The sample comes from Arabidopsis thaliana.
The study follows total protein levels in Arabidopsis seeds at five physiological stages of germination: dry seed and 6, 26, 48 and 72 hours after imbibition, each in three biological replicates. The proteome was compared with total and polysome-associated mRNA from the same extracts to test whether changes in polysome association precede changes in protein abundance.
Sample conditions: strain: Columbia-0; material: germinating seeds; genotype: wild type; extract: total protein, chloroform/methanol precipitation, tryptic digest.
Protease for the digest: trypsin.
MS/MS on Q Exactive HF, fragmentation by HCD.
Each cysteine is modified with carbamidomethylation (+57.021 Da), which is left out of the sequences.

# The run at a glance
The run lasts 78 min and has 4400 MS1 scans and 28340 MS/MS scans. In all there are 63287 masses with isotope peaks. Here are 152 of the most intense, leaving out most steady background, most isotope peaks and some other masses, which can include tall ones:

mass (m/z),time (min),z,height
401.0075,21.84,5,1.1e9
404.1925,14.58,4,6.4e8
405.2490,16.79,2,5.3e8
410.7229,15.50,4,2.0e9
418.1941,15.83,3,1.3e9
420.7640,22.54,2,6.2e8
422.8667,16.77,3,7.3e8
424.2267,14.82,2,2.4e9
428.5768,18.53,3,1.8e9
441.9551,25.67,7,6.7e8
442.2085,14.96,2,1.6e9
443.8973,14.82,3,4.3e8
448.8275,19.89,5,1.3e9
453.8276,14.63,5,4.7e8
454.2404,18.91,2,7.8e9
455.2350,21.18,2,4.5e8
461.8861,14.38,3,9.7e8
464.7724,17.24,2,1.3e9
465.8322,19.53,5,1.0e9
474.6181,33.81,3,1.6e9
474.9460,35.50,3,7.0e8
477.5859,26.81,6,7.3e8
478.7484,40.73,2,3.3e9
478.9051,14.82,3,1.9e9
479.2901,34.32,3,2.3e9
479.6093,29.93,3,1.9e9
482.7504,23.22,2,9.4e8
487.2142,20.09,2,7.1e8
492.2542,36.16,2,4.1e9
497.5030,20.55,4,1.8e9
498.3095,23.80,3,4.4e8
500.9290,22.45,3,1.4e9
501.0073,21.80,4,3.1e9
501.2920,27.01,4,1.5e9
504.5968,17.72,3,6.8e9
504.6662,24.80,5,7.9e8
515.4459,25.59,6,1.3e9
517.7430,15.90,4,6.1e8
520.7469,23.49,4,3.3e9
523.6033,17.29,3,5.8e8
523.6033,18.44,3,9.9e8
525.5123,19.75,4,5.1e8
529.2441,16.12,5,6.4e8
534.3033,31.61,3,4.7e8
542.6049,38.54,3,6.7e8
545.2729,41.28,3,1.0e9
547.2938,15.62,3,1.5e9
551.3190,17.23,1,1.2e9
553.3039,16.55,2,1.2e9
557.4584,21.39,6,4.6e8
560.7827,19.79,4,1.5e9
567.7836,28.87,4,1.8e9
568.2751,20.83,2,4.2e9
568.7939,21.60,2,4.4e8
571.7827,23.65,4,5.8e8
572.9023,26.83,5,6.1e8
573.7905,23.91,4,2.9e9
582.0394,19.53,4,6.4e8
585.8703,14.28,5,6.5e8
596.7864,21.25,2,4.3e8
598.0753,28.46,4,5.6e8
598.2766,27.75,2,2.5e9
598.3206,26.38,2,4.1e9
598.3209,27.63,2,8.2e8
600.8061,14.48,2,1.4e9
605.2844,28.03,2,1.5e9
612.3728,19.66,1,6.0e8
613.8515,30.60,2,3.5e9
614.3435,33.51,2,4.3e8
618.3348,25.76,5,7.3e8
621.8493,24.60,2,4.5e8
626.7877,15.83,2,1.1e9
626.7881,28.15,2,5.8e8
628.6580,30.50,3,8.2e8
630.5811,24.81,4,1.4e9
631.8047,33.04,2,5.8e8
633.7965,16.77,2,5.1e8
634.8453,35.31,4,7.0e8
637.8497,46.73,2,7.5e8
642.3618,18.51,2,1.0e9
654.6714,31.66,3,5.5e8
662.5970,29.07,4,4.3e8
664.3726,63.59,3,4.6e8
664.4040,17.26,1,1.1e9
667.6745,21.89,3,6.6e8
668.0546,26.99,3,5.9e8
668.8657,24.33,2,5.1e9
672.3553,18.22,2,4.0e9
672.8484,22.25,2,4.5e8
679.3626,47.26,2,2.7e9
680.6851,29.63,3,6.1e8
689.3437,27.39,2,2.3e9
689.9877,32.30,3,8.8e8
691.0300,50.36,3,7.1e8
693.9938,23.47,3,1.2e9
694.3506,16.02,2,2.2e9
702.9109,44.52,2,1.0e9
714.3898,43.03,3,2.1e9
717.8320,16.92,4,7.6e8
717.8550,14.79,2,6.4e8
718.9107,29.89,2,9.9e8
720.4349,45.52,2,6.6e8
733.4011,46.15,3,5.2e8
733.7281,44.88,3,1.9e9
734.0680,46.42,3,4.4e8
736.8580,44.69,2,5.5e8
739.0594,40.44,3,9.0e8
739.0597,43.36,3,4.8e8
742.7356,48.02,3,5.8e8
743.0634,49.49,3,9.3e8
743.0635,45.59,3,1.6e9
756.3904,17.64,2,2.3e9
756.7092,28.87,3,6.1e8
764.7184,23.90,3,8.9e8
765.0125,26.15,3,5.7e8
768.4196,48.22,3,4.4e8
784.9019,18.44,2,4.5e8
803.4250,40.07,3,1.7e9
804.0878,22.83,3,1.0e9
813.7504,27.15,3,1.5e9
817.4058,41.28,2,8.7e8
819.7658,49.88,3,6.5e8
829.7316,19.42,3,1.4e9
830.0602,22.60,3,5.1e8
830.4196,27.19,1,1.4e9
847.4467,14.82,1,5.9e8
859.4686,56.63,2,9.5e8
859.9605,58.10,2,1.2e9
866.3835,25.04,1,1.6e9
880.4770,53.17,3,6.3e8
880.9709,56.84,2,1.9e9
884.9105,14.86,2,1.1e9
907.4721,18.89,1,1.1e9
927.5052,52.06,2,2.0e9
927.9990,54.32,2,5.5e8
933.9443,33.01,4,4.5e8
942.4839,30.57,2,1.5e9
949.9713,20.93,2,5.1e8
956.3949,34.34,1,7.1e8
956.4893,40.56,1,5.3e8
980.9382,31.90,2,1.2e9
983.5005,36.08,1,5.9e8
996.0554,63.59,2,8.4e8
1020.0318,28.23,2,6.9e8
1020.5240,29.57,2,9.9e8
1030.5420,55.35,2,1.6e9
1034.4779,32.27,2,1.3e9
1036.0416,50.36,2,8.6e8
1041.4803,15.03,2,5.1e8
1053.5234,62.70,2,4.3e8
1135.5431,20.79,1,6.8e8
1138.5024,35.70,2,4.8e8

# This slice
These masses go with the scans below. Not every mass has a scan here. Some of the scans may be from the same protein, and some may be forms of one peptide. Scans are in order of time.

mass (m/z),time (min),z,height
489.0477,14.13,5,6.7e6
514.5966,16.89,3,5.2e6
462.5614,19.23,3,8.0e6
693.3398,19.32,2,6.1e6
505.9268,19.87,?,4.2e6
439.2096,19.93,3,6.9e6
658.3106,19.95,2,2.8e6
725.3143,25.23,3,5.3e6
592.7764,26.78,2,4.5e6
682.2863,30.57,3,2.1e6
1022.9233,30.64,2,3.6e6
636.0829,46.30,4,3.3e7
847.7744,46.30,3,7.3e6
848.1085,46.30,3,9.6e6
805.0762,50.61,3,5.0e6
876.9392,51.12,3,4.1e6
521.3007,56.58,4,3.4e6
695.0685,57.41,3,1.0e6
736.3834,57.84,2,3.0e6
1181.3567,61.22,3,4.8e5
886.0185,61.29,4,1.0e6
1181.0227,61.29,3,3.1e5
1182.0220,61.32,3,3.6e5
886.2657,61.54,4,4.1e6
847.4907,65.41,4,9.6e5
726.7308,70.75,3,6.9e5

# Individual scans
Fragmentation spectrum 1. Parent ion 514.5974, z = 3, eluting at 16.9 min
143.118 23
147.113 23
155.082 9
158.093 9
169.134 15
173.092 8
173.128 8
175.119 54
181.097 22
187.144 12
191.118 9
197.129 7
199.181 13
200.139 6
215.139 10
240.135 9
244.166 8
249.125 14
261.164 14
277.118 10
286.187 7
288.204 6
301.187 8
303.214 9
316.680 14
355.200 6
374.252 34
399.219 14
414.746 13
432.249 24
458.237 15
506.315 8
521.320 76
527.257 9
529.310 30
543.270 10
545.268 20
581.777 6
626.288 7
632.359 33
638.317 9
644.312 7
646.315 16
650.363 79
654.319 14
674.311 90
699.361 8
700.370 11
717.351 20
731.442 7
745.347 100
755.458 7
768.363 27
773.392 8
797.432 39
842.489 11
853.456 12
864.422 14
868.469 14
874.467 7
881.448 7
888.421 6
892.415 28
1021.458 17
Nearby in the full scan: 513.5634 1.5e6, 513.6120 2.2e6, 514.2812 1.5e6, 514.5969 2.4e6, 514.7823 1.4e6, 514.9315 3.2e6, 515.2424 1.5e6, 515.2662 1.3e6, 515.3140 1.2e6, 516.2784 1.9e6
Explained peaks: 175.119 y1 +R; 303.214 y2 +K; 374.252 y3 +A; 521.320 y4 +F; 261.164 y4++; 650.363 y5 +E; 797.432 y6 +F; 399.219 y6++; 868.469 y7 +A; 458.237 b4; 545.268 b5 +S; 674.311 b6 +E; 745.347 b7 +A; 892.415 b8 +F; 1021.458 b9 +E; 158.093 y1-NH3; 286.187 y2-NH3; 316.680 y5-H2O++; 527.257 b5-H2O; 646.315 a6; 717.351 a7; 864.422 a8; 200.139 AK internal; 249.125 FE-CO internal; 277.118 FE internal
Peptide: TRAESEAFEFAKR - 0.99
Protein: NAD(P)-binding Rossmann-fold superfamily protein (CRL1, O22809)

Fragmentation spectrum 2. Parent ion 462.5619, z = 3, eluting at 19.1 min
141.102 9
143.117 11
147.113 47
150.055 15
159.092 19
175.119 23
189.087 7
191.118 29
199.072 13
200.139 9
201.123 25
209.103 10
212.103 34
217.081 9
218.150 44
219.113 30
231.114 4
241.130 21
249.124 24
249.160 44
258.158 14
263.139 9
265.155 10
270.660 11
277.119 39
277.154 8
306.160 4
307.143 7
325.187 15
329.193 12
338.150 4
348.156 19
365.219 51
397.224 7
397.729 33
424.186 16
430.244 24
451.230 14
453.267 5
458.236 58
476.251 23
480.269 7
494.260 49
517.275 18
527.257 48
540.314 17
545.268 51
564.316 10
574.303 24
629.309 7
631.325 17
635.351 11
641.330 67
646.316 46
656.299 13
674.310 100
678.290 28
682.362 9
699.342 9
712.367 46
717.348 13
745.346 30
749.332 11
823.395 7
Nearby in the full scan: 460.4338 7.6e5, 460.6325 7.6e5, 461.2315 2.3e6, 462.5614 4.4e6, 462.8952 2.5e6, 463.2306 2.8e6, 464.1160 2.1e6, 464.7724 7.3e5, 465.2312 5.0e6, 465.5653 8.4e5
Relative to scan 1, the neutral mass is about 156.11 Da lighter. Shared peaks include that scan's b4, b5, b6 and b7. Shifted by that mass: that scan's y2 to 147.113 (y1 here), y3 to 218.150 (y2 here), y4 to 365.219 (y3 here), y5 to 494.260 (y4 here), y6 to 641.330 (y5 here).
Explained peaks: 147.113 y1 +K; 218.150 y2 +A; 365.219 y3 +F; 494.260 y4 +E; 641.330 y5 +F; 712.367 y6 +A; 258.158 b2 +TR; 329.193 b3 +A; 458.236 b4 +E; 545.268 b5 +S; 674.310 b6 +E; 745.346 b7 +A; 200.139 y2-H2O; 201.123 y2-NH3; 476.251 y4-H2O; 823.395 y7-H2O; 241.130 b2-NH3; 527.257 b5-H2O; 656.299 b6-H2O; 430.244 a4; 517.275 a5; 646.316 a6; 717.348 a7; 189.087 ES-CO internal; 191.118 AF-CO internal; 199.072 ES-H2O internal; 217.081 ES internal; 219.113 AF internal; 249.124 FE-CO internal; 277.119 FE internal; 348.156 EAF internal; 424.186 FEF internal
Peptide: TRAESEAFEFAK - 0.99
Protein: NAD(P)-binding Rossmann-fold superfamily protein (CRL1, O22809)
Probable second peptide in the scan: HAELLAAGGEEMR (3+), giving 175.119 y1; 209.103 b2; 306.160 y2; 451.230 b4; 564.316 b5; 635.351 b6; 678.290 y6

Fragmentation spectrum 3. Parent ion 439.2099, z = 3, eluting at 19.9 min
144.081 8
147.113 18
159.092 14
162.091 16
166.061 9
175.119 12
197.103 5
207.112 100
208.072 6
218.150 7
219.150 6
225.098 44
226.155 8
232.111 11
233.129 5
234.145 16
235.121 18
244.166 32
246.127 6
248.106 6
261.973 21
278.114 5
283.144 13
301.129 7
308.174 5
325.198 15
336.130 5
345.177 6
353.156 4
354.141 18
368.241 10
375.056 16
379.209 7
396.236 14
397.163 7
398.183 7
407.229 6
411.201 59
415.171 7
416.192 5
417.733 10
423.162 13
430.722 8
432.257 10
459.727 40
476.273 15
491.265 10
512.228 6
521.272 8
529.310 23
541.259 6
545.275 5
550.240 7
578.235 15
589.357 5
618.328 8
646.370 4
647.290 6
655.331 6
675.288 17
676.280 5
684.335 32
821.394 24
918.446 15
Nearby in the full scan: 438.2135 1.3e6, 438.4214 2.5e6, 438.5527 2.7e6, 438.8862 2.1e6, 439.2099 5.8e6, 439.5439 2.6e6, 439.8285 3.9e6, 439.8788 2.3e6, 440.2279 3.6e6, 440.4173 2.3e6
Explained peaks: 147.113 y1 +K; 244.166 y2 +P; 407.229 y3 +Y; 521.272 y4 +N; 684.335 y5 +Y; 821.394 y6 +H; 411.201 y6++; 918.446 y7 +P; 459.727 y7++; 541.259 y8++ +Y; 226.155 y2-H2O; 207.112 a2; 398.183 YPH internal; 415.171 HYN internal; 512.228 PHYN internal; 578.235 HYNY internal; 675.288 PHYNY internal
Peptide: SFYPHYNYPK - 0.99
Protein: NAD(P)-binding Rossmann-fold superfamily protein (CRL1, O22809)

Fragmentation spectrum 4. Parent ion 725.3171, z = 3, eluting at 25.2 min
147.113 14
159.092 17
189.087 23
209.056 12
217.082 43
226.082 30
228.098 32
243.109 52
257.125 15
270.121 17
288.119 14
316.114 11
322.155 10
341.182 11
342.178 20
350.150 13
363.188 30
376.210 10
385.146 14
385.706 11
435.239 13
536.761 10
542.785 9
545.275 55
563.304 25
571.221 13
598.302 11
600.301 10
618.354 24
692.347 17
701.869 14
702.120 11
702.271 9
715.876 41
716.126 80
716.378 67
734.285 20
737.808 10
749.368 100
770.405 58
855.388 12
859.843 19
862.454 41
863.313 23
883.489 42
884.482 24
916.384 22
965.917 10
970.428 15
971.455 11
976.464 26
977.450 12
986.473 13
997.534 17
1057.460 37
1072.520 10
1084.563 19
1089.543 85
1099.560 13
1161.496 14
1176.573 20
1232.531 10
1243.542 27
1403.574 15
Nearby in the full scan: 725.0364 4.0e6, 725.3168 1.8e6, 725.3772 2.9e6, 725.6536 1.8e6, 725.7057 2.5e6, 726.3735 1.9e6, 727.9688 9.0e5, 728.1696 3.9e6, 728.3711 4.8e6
Explained peaks: 147.113 y1 +K; 435.239 y3 +CK; 598.302 y4 +Y; 970.428 y7 +DQE; 1057.460 y8 +S; 1243.542 y9 +W; 1403.574 y10 +C; 737.808 y11++ +A; 859.843 y13++ +DE; 916.384 y14++ +L; 965.917 y15++ +V; 243.109 b2 +NQ; 342.178 b3 +V; 226.082 b2-NH3; 316.114 DEA internal; 159.092 Imm-W
Peptide: NQVLDEACWSDQEYCKK via the M+1 peak - 0.99
Protein: NAD(P)-binding Rossmann-fold superfamily protein (CRL1, O22809)

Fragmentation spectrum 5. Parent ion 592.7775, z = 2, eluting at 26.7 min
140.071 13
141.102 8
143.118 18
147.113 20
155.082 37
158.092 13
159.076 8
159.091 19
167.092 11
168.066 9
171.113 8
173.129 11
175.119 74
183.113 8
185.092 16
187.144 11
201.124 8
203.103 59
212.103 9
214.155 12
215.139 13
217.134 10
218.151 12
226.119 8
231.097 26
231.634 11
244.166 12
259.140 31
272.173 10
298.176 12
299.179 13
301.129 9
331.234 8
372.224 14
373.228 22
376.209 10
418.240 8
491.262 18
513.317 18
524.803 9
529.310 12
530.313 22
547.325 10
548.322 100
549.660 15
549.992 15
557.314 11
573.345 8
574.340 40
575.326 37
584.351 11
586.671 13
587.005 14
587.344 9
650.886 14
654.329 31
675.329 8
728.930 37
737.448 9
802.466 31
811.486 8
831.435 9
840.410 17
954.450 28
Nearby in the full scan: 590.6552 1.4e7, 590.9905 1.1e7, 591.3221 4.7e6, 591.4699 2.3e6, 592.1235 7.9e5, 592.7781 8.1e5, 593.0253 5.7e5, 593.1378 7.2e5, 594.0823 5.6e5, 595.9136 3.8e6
Explained peaks: 147.113 y1 +K; 218.151 y2 +A; 331.234 y3 +L; 491.262 y4 +C; 654.329 y5 +Y; 840.410 y6 +W; 954.450 y7 +N; 231.097 b2 +TE; 201.124 y2-NH3; 203.103 a2; 159.091 Imm-W
Peptide: TENWYCLAK - 0.99
Protein: NAD(P)-binding Rossmann-fold superfamily protein (CRL1, O22809)

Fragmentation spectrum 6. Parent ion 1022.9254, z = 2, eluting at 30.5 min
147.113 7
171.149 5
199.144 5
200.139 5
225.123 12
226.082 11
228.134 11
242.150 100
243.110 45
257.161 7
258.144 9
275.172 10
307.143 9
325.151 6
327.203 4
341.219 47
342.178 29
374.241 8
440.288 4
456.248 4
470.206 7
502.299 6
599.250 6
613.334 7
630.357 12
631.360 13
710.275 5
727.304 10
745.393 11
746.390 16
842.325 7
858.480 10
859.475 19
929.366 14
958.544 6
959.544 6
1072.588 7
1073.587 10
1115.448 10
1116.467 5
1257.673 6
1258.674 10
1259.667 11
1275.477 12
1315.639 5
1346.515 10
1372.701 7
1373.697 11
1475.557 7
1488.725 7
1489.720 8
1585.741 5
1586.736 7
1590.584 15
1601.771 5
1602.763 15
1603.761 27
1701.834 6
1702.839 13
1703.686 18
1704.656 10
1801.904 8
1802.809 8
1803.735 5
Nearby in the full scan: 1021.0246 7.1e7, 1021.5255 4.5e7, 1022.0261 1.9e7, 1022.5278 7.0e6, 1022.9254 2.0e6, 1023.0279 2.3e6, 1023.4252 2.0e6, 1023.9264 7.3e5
Explained peaks: 147.113 y1 +K; 307.143 y2 +C; 470.206 y3 +Y; 599.250 y4 +E; 727.304 y5 +Q; 929.366 y7 +SD; 1115.448 y8 +W; 1275.477 y9 +C; 1346.515 y10 +A; 1475.557 y11 +E; 1590.584 y12 +D; 243.110 b2 +NQ; 342.178 b3 +V; 710.275 y5-NH3; 226.082 b2-NH3; 325.151 b3-NH3; 341.219 QVL internal; 456.248 QVLD internal
Peptide: NQVLDEACWSDQEYCK - 0.99
Protein: NAD(P)-binding Rossmann-fold superfamily protein (CRL1, O22809)

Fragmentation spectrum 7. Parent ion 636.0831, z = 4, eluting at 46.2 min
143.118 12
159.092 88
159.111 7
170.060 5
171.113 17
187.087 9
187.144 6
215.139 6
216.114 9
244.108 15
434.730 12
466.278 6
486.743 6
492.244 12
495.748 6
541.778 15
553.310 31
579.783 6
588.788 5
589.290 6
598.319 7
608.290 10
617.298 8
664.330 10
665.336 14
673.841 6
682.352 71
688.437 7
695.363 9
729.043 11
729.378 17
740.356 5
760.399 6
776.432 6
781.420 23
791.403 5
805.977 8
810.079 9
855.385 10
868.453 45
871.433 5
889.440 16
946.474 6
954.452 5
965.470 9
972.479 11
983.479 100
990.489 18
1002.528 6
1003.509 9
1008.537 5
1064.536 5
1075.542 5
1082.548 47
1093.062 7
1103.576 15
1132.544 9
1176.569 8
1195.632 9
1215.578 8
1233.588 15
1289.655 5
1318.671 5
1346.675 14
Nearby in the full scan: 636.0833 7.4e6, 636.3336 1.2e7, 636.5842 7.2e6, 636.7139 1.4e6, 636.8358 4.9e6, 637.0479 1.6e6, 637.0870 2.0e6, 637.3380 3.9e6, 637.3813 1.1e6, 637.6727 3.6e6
Explained peaks: 466.278 y3 +YRK; 553.310 y4 +S; 682.352 y5 +E; 781.420 y6 +V; 868.453 y7 +S; 434.730 y7++; 983.479 y8 +D; 492.244 y8++; 1082.548 y9 +V; 541.778 y9++; 1195.632 y10 +L; 598.319 y10++; 695.363 y17+++; 1093.062 y18++ +T; 729.043 y18+++; 810.079 y20+++ +GW; 171.113 b2 +LG; 1346.675 b11; 673.841 b11++; 965.470 y8-H2O; 1064.536 y9-H2O; 143.118 a2; 187.144 TL-CO internal; 215.139 TL internal; 216.114 GW-CO internal; 244.108 GW internal; 159.092 Imm-W; 729.378 y18+++ isotope
Peptide: LGWTYRPLEETLVDSVESYRK - 0.99
Protein: NAD(P)-binding Rossmann-fold superfamily protein (CRL1, O22809)

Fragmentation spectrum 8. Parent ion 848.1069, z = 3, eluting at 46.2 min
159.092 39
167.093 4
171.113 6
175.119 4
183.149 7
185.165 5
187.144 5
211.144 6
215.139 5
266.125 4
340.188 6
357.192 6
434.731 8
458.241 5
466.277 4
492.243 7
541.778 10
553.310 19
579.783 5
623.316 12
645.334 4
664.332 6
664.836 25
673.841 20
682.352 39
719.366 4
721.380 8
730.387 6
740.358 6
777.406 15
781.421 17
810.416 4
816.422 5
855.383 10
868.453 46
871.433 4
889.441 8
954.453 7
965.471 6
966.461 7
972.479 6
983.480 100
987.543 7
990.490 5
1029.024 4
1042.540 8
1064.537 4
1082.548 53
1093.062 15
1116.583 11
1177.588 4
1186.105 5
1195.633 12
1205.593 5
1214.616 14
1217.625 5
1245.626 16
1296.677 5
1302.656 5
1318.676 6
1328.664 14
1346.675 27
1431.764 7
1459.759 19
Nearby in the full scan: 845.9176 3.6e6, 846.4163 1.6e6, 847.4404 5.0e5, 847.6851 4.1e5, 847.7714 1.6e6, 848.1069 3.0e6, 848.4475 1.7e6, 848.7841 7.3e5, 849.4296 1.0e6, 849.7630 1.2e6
Explained peaks: 466.277 y3 +YRK; 553.310 y4 +S; 682.352 y5 +E; 781.421 y6 +V; 868.453 y7 +S; 434.731 y7++; 983.480 y8 +D; 492.243 y8++; 1082.548 y9 +V; 541.778 y9++; 1195.633 y10 +L; 1296.677 y11 +T; 1042.540 y17++; 1093.062 y18++ +T; 1186.105 y19++ +W; 1214.616 y20++ +G; 171.113 b2 +LG; 357.192 b3 +W; 458.241 b4 +T; 777.406 b6 +YR; 987.543 b8 +PL; 1116.583 b9 +E; 1245.626 b10 +E; 623.316 b10++; 1346.675 b11 +T; 673.841 b11++; 1459.759 b12 +L; 730.387 b12++; 965.471 y8-H2O; 966.461 y8-NH3; 1064.537 y9-H2O; 1177.588 y19-NH3++; 1328.664 b11-H2O; 664.836 b11-H2O++; 721.380 b12-H2O++; 1217.625 a10; 1318.676 a11; 1431.764 a12; 183.149 PL-CO internal; 187.144 TL-CO internal; 211.144 PL internal; 215.139 TL internal; 340.188 PLE internal; 159.092 Imm-W
Peptide: LGWTYRPLEETLVDSVESYRK via the M+1 peak - 0.99
Protein: NAD(P)-binding Rossmann-fold superfamily protein (CRL1, O22809)

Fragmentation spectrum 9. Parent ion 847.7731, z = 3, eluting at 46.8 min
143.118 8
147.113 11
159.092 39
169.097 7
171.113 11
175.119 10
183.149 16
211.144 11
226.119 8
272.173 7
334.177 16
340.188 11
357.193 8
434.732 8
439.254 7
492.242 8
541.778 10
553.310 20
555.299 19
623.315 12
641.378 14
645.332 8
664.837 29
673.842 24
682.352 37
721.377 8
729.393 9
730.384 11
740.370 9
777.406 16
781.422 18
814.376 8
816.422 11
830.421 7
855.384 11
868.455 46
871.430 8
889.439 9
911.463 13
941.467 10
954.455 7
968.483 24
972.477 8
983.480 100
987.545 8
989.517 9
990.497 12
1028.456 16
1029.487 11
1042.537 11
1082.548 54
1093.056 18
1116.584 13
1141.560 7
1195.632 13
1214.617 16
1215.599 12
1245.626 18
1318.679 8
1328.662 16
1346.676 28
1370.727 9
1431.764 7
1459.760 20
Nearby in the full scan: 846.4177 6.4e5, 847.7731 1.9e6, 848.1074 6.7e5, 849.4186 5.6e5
The same neutral mass as scan 7, at another charge. The peaks in common include scan 7's y7, y7++, y8, y8++, y9, y9++, y10 and y18++.
Explained peaks: 147.113 y1 +K; 553.310 y4 +SYR; 682.352 y5 +E; 781.422 y6 +V; 868.455 y7 +S; 434.732 y7++; 983.480 y8 +D; 492.242 y8++; 1082.548 y9 +V; 541.778 y9++; 1195.632 y10 +L; 1042.537 y17++; 1093.056 y18++ +T; 1214.617 y20++ +GW; 171.113 b2 +LG; 357.193 b3 +W; 777.406 b6 +TYR; 987.545 b8 +PL; 1116.584 b9 +E; 1245.626 b10 +E; 623.315 b10++; 1346.676 b11 +T; 673.842 b11++; 1459.760 b12 +L; 730.384 b12++; 1328.662 b11-H2O; 664.837 b11-H2O++; 721.377 b12-H2O++; 143.118 a2; 1318.679 a11; 1431.764 a12; 183.149 PL-CO internal; 211.144 PL internal; 340.188 PLE internal; 159.092 Imm-W
Peptide: LGWTYRPLEETLVDSVESYRK - 0.99
Protein: NAD(P)-binding Rossmann-fold superfamily protein (CRL1, O22809)

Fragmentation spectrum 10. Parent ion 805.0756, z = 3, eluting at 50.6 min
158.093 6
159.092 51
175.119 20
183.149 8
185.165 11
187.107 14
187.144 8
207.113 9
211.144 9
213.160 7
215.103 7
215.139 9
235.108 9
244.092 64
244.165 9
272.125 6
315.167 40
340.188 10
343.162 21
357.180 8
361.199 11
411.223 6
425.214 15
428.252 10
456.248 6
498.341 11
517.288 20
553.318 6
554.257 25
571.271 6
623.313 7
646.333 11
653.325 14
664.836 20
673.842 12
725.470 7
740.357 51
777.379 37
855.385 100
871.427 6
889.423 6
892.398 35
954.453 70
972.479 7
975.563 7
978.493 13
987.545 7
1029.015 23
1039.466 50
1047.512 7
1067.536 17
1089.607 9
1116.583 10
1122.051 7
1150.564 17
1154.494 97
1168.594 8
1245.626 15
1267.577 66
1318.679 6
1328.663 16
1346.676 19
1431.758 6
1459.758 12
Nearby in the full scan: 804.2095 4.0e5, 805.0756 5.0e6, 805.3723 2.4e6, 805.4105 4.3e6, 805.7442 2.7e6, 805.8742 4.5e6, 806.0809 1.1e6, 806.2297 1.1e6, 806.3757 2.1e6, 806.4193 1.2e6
Against scan 9, this peptide measures about 128.09 Da lighter. Shared peaks include that scan's b8, b9, b10, b10++, b11, b11++ and b12. Shifted by that mass: that scan's y4 to 425.214 (y3 here), y5 to 554.257 (y4 here), y6 to 653.325 (y5 here), y7 to 740.357 (y6 here), y8 to 855.385 (y7 here).
Explained peaks: 175.119 y1 +R; 425.214 y3 +SY; 554.257 y4 +E; 653.325 y5 +V; 740.357 y6 +S; 855.385 y7 +D; 954.453 y8 +V; 1067.536 y9 +L; 1168.594 y10 +T; 978.493 y16++; 1029.015 y17++ +T; 1122.051 y18++ +W; 1150.564 y19++ +G; 987.545 b8; 1116.583 b9 +E; 1245.626 b10 +E; 623.313 b10++; 1346.676 b11 +T; 673.842 b11++; 1459.758 b12 +L; 158.093 y1-NH3; 1328.663 b11-H2O; 664.836 b11-H2O++; 1318.679 a11; 1431.758 a12; 183.149 PL-CO internal; 185.165 LV-CO internal; 187.107 SV internal; 187.144 TL-CO internal; 211.144 PL internal; 213.160 LV internal; 215.103 VD internal; 215.139 TL internal; 340.188 PLE internal; 159.092 Imm-W
Peptide: LGWTYRPLEETLVDSVESYR - 0.99
Protein: NAD(P)-binding Rossmann-fold superfamily protein (CRL1, O22809)
Probable second peptide in the scan: AGDVLDFDMEGVWR (2+), giving 244.092 b3; 343.162 b4; 361.199 y2; 456.248 b5; 517.288 y4; 571.271 b6; 646.333 y5; 892.398 y7; 1039.466 y8; 1154.494 y9; 1267.577 y10

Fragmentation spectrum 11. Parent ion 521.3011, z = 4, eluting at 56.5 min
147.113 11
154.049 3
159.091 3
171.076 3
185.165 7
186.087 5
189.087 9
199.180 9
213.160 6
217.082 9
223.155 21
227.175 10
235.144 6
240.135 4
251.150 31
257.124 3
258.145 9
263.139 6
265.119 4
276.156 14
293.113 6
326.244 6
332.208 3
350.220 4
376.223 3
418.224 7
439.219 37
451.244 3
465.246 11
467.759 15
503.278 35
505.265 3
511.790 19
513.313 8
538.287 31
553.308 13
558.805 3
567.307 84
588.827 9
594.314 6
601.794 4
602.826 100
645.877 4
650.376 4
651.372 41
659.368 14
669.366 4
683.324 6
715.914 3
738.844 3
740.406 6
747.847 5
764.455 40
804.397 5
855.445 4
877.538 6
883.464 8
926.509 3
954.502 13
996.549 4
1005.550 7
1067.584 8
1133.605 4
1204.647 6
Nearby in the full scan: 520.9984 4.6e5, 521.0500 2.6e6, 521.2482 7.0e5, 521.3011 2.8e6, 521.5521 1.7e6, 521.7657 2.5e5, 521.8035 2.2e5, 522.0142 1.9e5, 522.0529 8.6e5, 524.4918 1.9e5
Explained peaks: 147.113 y1 +K; 276.156 y2 +E; 439.219 y3 +Y; 538.287 y4 +V; 651.372 y5 +L; 764.455 y6 +L; 877.538 y7 +L; 251.150 b2 +HL; 350.220 b3 +V; 465.246 b4 +D; 418.224 b7++ +VRD; 467.759 b8++ +V; 1005.550 b9 +A; 503.278 b9++; 1133.605 b10 +Q; 567.307 b10++; 1204.647 b11 +A; 602.826 b11++; 659.368 b12++ +L; 715.914 b13++ +L; 258.145 y2-H2O; 332.208 b3-H2O; 594.314 b11-NH3++; 223.155 a2; 185.165 LV-CO internal; 199.180 LL-CO internal; 213.160 LV internal; 227.175 LL internal; 235.144 VY-CO internal; 263.139 VY internal; 265.119 YE-CO internal; 293.113 YE internal; 326.244 LLV internal; 376.223 LVY internal; 505.265 LVYE internal
Peptide: HLVDVRDVAQALLLVYEK via the M+1 peak - 0.99
Protein: NAD(P)-binding Rossmann-fold superfamily protein (CRL1, O22809)

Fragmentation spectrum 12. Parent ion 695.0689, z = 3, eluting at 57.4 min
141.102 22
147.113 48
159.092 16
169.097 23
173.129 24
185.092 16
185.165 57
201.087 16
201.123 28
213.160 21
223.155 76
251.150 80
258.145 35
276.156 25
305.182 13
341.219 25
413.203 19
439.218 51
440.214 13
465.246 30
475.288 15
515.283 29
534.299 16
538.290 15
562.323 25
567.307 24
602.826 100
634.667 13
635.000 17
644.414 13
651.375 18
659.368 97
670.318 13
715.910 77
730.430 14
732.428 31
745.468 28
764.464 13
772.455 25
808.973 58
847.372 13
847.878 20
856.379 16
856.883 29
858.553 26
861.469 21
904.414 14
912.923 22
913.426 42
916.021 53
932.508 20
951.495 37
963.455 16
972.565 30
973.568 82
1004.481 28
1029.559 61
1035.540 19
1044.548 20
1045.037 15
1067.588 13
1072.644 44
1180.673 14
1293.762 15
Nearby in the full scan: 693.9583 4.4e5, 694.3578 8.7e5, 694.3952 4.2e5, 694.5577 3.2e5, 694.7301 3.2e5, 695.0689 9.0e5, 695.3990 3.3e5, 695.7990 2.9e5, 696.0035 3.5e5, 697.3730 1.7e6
Explained peaks: 147.113 y1 +K; 276.156 y2 +E; 439.218 y3 +Y; 538.290 y4 +V; 651.375 y5 +L; 764.464 y6 +L; 808.973 y14++; 916.021 y16++ +VD; 972.565 y17++ +L; 251.150 b2 +HL; 465.246 b4 +VD; 567.307 b10++; 602.826 b11++ +A; 659.368 b12++ +L; 715.910 b13++ +L; 772.455 b14++ +L; 258.145 y2-H2O; 223.155 a2; 185.165 LV-CO internal; 213.160 LV internal
Peptide: HLVDVRDVAQALLLVYEK via the M+2 peak - 0.99
Protein: NAD(P)-binding Rossmann-fold superfamily protein (CRL1, O22809)

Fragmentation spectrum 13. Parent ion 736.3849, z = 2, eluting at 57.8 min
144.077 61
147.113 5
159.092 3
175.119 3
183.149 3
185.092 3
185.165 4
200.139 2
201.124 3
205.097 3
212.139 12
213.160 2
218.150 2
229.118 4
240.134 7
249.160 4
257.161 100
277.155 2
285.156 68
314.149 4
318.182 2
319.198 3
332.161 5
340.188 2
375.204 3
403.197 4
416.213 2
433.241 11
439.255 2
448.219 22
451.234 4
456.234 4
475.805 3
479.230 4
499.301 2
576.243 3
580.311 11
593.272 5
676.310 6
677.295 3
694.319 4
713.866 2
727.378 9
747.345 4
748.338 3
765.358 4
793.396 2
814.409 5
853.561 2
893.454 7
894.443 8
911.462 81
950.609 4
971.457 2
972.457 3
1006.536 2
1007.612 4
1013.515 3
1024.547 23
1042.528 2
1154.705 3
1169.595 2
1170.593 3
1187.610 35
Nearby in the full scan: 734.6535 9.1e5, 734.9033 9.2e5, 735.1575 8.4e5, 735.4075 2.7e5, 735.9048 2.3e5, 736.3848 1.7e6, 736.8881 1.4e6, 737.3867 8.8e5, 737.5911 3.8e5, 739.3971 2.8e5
Explained peaks: no assignments
Peptide: no peptide assigned

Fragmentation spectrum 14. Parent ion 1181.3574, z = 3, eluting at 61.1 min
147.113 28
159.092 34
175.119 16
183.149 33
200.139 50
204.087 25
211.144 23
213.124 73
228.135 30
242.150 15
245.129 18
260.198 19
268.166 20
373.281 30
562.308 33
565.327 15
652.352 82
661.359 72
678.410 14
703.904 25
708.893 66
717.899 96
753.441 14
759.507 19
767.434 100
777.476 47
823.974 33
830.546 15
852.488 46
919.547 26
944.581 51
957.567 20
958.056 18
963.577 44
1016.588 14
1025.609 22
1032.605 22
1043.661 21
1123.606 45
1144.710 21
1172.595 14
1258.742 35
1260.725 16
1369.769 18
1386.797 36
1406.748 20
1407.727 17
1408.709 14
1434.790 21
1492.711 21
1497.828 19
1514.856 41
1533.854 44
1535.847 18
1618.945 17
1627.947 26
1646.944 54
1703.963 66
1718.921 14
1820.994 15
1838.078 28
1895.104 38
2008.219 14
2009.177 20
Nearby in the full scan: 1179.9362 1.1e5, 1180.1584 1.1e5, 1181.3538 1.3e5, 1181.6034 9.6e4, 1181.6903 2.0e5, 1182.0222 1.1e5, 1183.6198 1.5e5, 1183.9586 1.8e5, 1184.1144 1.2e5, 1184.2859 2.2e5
Explained peaks: 147.113 y1 +K; 260.198 y2 +L; 373.281 y3 +L; 759.507 y7; 830.546 y8 +A; 944.581 y9 +N; 1043.661 y10 +V; 1144.710 y11 +T; 1258.742 y12 +N; 1386.797 y13 +Q; 1514.856 y14 +Q; 1627.947 y15 +L; 1838.078 y17 +PI; 919.547 y17++; 1895.104 y18 +G; 565.327 b5; 678.410 b6 +L; 777.476 b7 +V; 963.577 b9 +SV; 1123.606 b10 +C; 562.308 b10++; 661.359 b12++ +PT; 1434.790 b13 +L; 717.899 b13++; 1533.854 b14 +V; 767.434 b14++; 1646.944 b15 +L; 823.974 b15++; 1703.963 b16 +G; 852.488 b16++; 957.567 b18++ +PI; 1369.769 y13-NH3; 1497.828 y14-NH3; 652.352 b12-H2O++; 708.893 b13-H2O++; 2009.177 b19-H2O; 1618.945 a15; 183.149 PI-CO internal; 211.144 PI internal; 242.150 LQ internal; 268.166 LGP internal
Peptide: RTGLHLVSVCPTLVLGPILQQNTVNASSLVLLK via the M+1 peak - 0.98
Protein: NAD(P)-binding Rossmann-fold superfamily protein (CRL1, O22809)

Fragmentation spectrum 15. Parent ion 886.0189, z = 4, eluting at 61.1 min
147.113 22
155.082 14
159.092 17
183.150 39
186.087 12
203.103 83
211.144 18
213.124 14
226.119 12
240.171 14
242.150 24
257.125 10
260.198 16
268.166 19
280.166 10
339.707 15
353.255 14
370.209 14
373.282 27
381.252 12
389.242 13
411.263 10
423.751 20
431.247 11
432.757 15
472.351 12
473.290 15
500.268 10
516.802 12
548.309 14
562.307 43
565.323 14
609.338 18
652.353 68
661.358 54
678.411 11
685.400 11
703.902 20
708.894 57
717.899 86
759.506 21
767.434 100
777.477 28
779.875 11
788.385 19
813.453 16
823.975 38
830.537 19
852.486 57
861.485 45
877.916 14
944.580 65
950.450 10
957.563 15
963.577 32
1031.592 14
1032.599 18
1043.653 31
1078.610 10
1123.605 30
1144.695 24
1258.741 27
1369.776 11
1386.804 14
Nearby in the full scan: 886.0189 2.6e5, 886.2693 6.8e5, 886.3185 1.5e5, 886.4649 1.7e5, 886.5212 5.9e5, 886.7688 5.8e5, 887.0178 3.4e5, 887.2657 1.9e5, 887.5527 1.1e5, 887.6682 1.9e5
Explained peaks: 147.113 y1 +K; 260.198 y2 +L; 373.282 y3 +L; 472.351 y4 +V; 759.506 y7 +SSL; 830.537 y8 +A; 944.580 y9 +N; 1043.653 y10 +V; 1144.695 y11 +T; 1258.741 y12 +N; 1386.804 y13 +Q; 565.323 b5; 678.411 b6 +L; 339.707 b6++; 777.477 b7 +V; 389.242 b7++; 432.757 b8++ +S; 963.577 b9 +V; 1123.605 b10 +C; 562.307 b10++; 661.358 b12++ +PT; 717.899 b13++ +L; 767.434 b14++ +V; 823.975 b15++ +L; 852.486 b16++ +G; 957.563 b18++ +PI; 1369.776 y13-NH3; 423.751 b8-H2O++; 473.290 b9-H2O++; 652.353 b12-H2O++; 708.894 b13-H2O++; 155.082 GP internal; 183.150 PI-CO internal; 186.087 NA internal; 211.144 PI internal; 242.150 LQ internal; 257.125 QQ internal; 268.166 LGP internal; 370.209 LQQ internal; 381.252 LGPI internal; 411.263 PTLV internal
Peptide: RTGLHLVSVCPTLVLGPILQQNTVNASSLVLLK - 0.99
Protein: NAD(P)-binding Rossmann-fold superfamily protein (CRL1, O22809)

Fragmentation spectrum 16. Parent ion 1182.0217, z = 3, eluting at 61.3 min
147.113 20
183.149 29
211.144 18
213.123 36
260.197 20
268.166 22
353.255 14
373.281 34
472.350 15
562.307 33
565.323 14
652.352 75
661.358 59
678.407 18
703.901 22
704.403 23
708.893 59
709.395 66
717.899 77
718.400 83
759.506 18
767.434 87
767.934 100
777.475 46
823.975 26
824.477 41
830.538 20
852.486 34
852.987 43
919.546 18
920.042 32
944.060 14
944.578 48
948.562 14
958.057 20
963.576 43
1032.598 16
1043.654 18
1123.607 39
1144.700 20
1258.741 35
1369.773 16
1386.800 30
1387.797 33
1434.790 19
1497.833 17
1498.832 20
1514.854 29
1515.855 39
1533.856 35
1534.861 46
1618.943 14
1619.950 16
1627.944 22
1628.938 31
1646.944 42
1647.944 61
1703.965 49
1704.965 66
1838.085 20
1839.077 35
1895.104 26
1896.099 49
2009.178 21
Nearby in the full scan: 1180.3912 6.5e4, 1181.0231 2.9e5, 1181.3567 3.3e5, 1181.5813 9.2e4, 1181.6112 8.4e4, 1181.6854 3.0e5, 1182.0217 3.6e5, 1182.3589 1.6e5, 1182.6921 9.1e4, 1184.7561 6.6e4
Explained peaks: 147.113 y1 +K; 260.197 y2 +L; 373.281 y3 +L; 472.350 y4 +V; 759.506 y7 +SSL; 830.538 y8 +A; 944.578 y9 +N; 1043.654 y10 +V; 1144.700 y11 +T; 1258.741 y12 +N; 1386.800 y13 +Q; 1514.854 y14 +Q; 1627.944 y15 +L; 1838.085 y17 +PI; 919.546 y17++; 1895.104 y18 +G; 565.323 b5; 678.407 b6 +L; 777.475 b7 +V; 963.576 b9 +SV; 1123.607 b10 +C; 562.307 b10++; 661.358 b12++ +PT; 1434.790 b13 +L; 717.899 b13++; 1533.856 b14 +V; 767.434 b14++; 1646.944 b15 +L; 823.975 b15++; 1703.965 b16 +G; 852.486 b16++; 1369.773 y13-NH3; 1497.833 y14-NH3; 652.352 b12-H2O++; 708.893 b13-H2O++; 1515.855 b14-H2O; 1628.938 b15-H2O; 1896.099 b18-H2O; 2009.178 b19-H2O; 1618.943 a15; 183.149 PI-CO internal; 211.144 PI internal; 268.166 LGP internal; 709.395 b13-H2O++ isotope; 718.400 b13++ isotope; 767.934 b14++ isotope; 824.477 b15++ isotope; 852.987 b16++ isotope; 920.042 y17++ isotope; 1387.797 y13 isotope; 1498.832 y14-NH3 isotope; 1534.861 b14 isotope; 1619.950 a15 isotope; 1647.944 b15 isotope; 1704.965 b16 isotope; 1839.077 y17 isotope
Peptide: RTGLHLVSVCPTLVLGPILQQNTVNASSLVLLK via the M+3 peak - 0.98
Protein: NAD(P)-binding Rossmann-fold superfamily protein (CRL1, O22809)

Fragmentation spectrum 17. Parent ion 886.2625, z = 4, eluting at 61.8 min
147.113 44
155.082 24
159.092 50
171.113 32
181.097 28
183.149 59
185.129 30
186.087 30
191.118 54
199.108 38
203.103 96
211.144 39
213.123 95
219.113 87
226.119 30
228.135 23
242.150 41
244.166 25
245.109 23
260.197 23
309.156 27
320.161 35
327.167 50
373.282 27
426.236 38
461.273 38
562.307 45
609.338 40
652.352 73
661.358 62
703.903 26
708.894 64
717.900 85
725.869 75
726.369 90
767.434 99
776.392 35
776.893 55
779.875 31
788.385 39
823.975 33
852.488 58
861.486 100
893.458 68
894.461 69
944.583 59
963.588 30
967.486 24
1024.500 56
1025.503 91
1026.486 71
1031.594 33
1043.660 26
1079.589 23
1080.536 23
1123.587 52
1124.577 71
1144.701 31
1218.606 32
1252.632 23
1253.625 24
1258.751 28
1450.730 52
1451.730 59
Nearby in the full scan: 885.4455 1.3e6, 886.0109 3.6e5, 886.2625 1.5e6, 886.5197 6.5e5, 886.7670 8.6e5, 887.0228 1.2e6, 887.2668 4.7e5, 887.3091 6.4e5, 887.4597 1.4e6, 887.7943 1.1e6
Explained peaks: 147.113 y1 +K; 260.197 y2 +L; 373.282 y3 +L; 944.583 y9; 1144.701 y11 +TV; 1258.751 y12 +N; 562.307 b10++; 661.358 b12++ +PT; 717.900 b13++ +L; 767.434 b14++ +V; 823.975 b15++ +L; 852.488 b16++ +G; 652.352 b12-H2O++; 708.894 b13-H2O++
Peptide: RTGLHLVSVCPTLVLGPILQQNTVNASSLVLLK via the M+1 peak - 0.50; else RTGLHLVSVCPTLVLGPILQ[Deamidated]QNTVNASSLVLLK - 0.20; else RTGLHLVSVCPTLVLGPILQQ[Deamidated]NTVNASSLVLLK - 0.10; else RTGLHLVSVCPTLVLGPILQQN[Deamidated]TVNASSLVLLK - 0.10
The 1 Da shift has two readings: isotope or deamidation.
Protein: NAD(P)-binding Rossmann-fold superfamily protein (CRL1, O22809)

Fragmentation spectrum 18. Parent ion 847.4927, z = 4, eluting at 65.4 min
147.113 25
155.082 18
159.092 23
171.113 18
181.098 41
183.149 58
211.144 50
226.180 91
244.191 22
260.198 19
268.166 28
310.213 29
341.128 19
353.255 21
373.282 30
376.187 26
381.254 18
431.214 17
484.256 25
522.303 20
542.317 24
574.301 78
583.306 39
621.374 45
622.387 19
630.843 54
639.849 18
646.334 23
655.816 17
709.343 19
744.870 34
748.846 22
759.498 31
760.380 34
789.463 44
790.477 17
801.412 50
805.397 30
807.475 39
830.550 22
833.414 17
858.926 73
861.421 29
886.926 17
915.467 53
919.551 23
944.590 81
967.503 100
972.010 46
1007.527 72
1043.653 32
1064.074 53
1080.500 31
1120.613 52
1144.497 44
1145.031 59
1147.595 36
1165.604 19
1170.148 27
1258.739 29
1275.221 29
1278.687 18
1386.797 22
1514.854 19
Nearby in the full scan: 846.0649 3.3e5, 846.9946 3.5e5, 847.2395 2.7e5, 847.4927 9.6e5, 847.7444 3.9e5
Explained peaks: 147.113 y1 +K; 260.198 y2 +L; 373.282 y3 +L; 759.498 y7; 1043.653 y10 +VNA; 1258.739 y12 +NT; 1386.797 y13 +Q; 1514.854 y14 +Q; 919.551 y17++ +PIL; 522.303 b5; 621.374 b6 +V; 807.475 b8 +SV; 967.503 b9 +C; 484.256 b9++; 1165.604 b11 +PT; 583.306 b11++; 1278.687 b12 +L; 639.849 b12++; 789.463 b8-H2O; 1147.595 b11-H2O; 574.301 b11-H2O++; 630.843 b12-H2O++; 268.166 LGP internal; 381.254 LGPI internal
Peptide: TGLHLVSVCPTLVLGPILQQNTVNASSLVLLK via the M+2 peak - 0.99
Protein: NAD(P)-binding Rossmann-fold superfamily protein (CRL1, O22809)

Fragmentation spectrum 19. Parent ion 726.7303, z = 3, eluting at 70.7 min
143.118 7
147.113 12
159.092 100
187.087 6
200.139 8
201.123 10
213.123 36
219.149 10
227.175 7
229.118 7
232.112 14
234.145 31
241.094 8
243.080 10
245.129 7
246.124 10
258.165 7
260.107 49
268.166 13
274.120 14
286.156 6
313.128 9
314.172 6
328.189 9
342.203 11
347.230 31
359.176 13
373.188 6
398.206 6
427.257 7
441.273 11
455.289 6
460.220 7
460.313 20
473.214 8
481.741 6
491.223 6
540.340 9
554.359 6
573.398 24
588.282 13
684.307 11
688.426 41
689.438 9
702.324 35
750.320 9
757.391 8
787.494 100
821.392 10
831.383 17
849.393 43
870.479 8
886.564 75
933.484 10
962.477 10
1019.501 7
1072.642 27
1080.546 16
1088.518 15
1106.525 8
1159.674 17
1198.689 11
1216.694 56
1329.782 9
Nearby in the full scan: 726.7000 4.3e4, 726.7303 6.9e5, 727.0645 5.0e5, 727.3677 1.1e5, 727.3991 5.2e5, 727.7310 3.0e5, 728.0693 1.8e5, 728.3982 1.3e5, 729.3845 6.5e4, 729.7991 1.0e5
Explained peaks: 147.113 y1 +K; 234.145 y2 +S; 347.230 y3 +L; 460.313 y4 +L; 573.398 y5 +L; 688.426 y6 +D; 787.494 y7 +V; 886.564 y8 +V; 1072.642 y9 +W; 1159.674 y10 +S; 1216.694 y11 +G; 1329.782 y12 +L; 260.107 b2 +VC; 359.176 b3 +V; 460.220 b4 +T; 588.282 b6 +GA; 702.324 b8 +GG; 849.393 b9 +F; 962.477 b10 +L; 1019.501 b11 +G; 1106.525 b12 +S; 1198.689 y11-H2O; 684.307 b8-H2O; 831.383 b9-H2O; 1088.518 b12-H2O; 232.112 a2; 201.123 VT internal; 227.175 LL internal; 229.118 DL internal; 246.124 SW-CO internal; 274.120 SW internal; 286.156 WV internal; 314.172 VVD internal; 328.189 VDL internal; 342.203 DLL internal; 373.188 SWV internal; 427.257 VVDL internal; 441.273 VDLL internal; 455.289 DLLL internal; 159.092 Imm-W
Peptide: VCVTGAGGFLGSWVVDLLLSK - 0.99
Protein: NAD(P)-binding Rossmann-fold superfamily protein (CRL1, O22809)

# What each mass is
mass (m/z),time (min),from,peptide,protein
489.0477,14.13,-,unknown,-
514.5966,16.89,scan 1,TRAESEAFEFAKR,CRL1
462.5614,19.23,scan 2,TRAESEAFEFAK,CRL1
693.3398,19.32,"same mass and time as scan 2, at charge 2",TRAESEAFEFAK,CRL1
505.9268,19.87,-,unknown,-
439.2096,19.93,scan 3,SFYPHYNYPK,CRL1
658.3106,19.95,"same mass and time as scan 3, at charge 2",SFYPHYNYPK,CRL1
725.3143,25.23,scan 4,NQVLDEACWSDQEYCKK via the M+1 peak,CRL1
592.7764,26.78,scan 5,TENWYCLAK,CRL1
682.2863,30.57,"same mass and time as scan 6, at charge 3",NQVLDEACWSDQEYCK,CRL1
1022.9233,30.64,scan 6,NQVLDEACWSDQEYCK,CRL1
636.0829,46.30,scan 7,LGWTYRPLEETLVDSVESYRK,CRL1
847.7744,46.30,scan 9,LGWTYRPLEETLVDSVESYRK,CRL1
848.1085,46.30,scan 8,LGWTYRPLEETLVDSVESYRK via the M+1 peak,CRL1
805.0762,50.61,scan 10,LGWTYRPLEETLVDSVESYR,CRL1
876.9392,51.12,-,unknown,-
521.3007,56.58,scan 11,HLVDVRDVAQALLLVYEK via the M+1 peak,CRL1
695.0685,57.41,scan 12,HLVDVRDVAQALLLVYEK via the M+2 peak,CRL1
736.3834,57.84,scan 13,unknown,-
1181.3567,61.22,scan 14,RTGLHLVSVCPTLVLGPILQQNTVNASSLVLLK via the M+1 peak,CRL1
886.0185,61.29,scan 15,RTGLHLVSVCPTLVLGPILQQNTVNASSLVLLK,CRL1
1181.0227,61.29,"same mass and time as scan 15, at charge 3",RTGLHLVSVCPTLVLGPILQQNTVNASSLVLLK,CRL1
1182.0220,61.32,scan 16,RTGLHLVSVCPTLVLGPILQQNTVNASSLVLLK via the M+3 peak,CRL1
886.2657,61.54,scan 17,RTGLHLVSVCPTLVLGPILQQNTVNASSLVLLK via the M+1 peak (uncertain),CRL1
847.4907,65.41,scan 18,TGLHLVSVCPTLVLGPILQQNTVNASSLVLLK via the M+2 peak,CRL1
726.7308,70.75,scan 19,VCVTGAGGFLGSWVVDLLLSK,CRL1

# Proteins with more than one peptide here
- Scans 1, 2, 3, 4, 5, 6, 7, 8, 9, 10, 11, 12, 14, 15, 16, 17, 18 and 19: 12 peptides of NAD(P)-binding Rossmann-fold superfamily protein (CRL1, O22809). These scans cover residues 9-29, 141-211, 226-243, 268-277 and 296-316 of its 321 residues.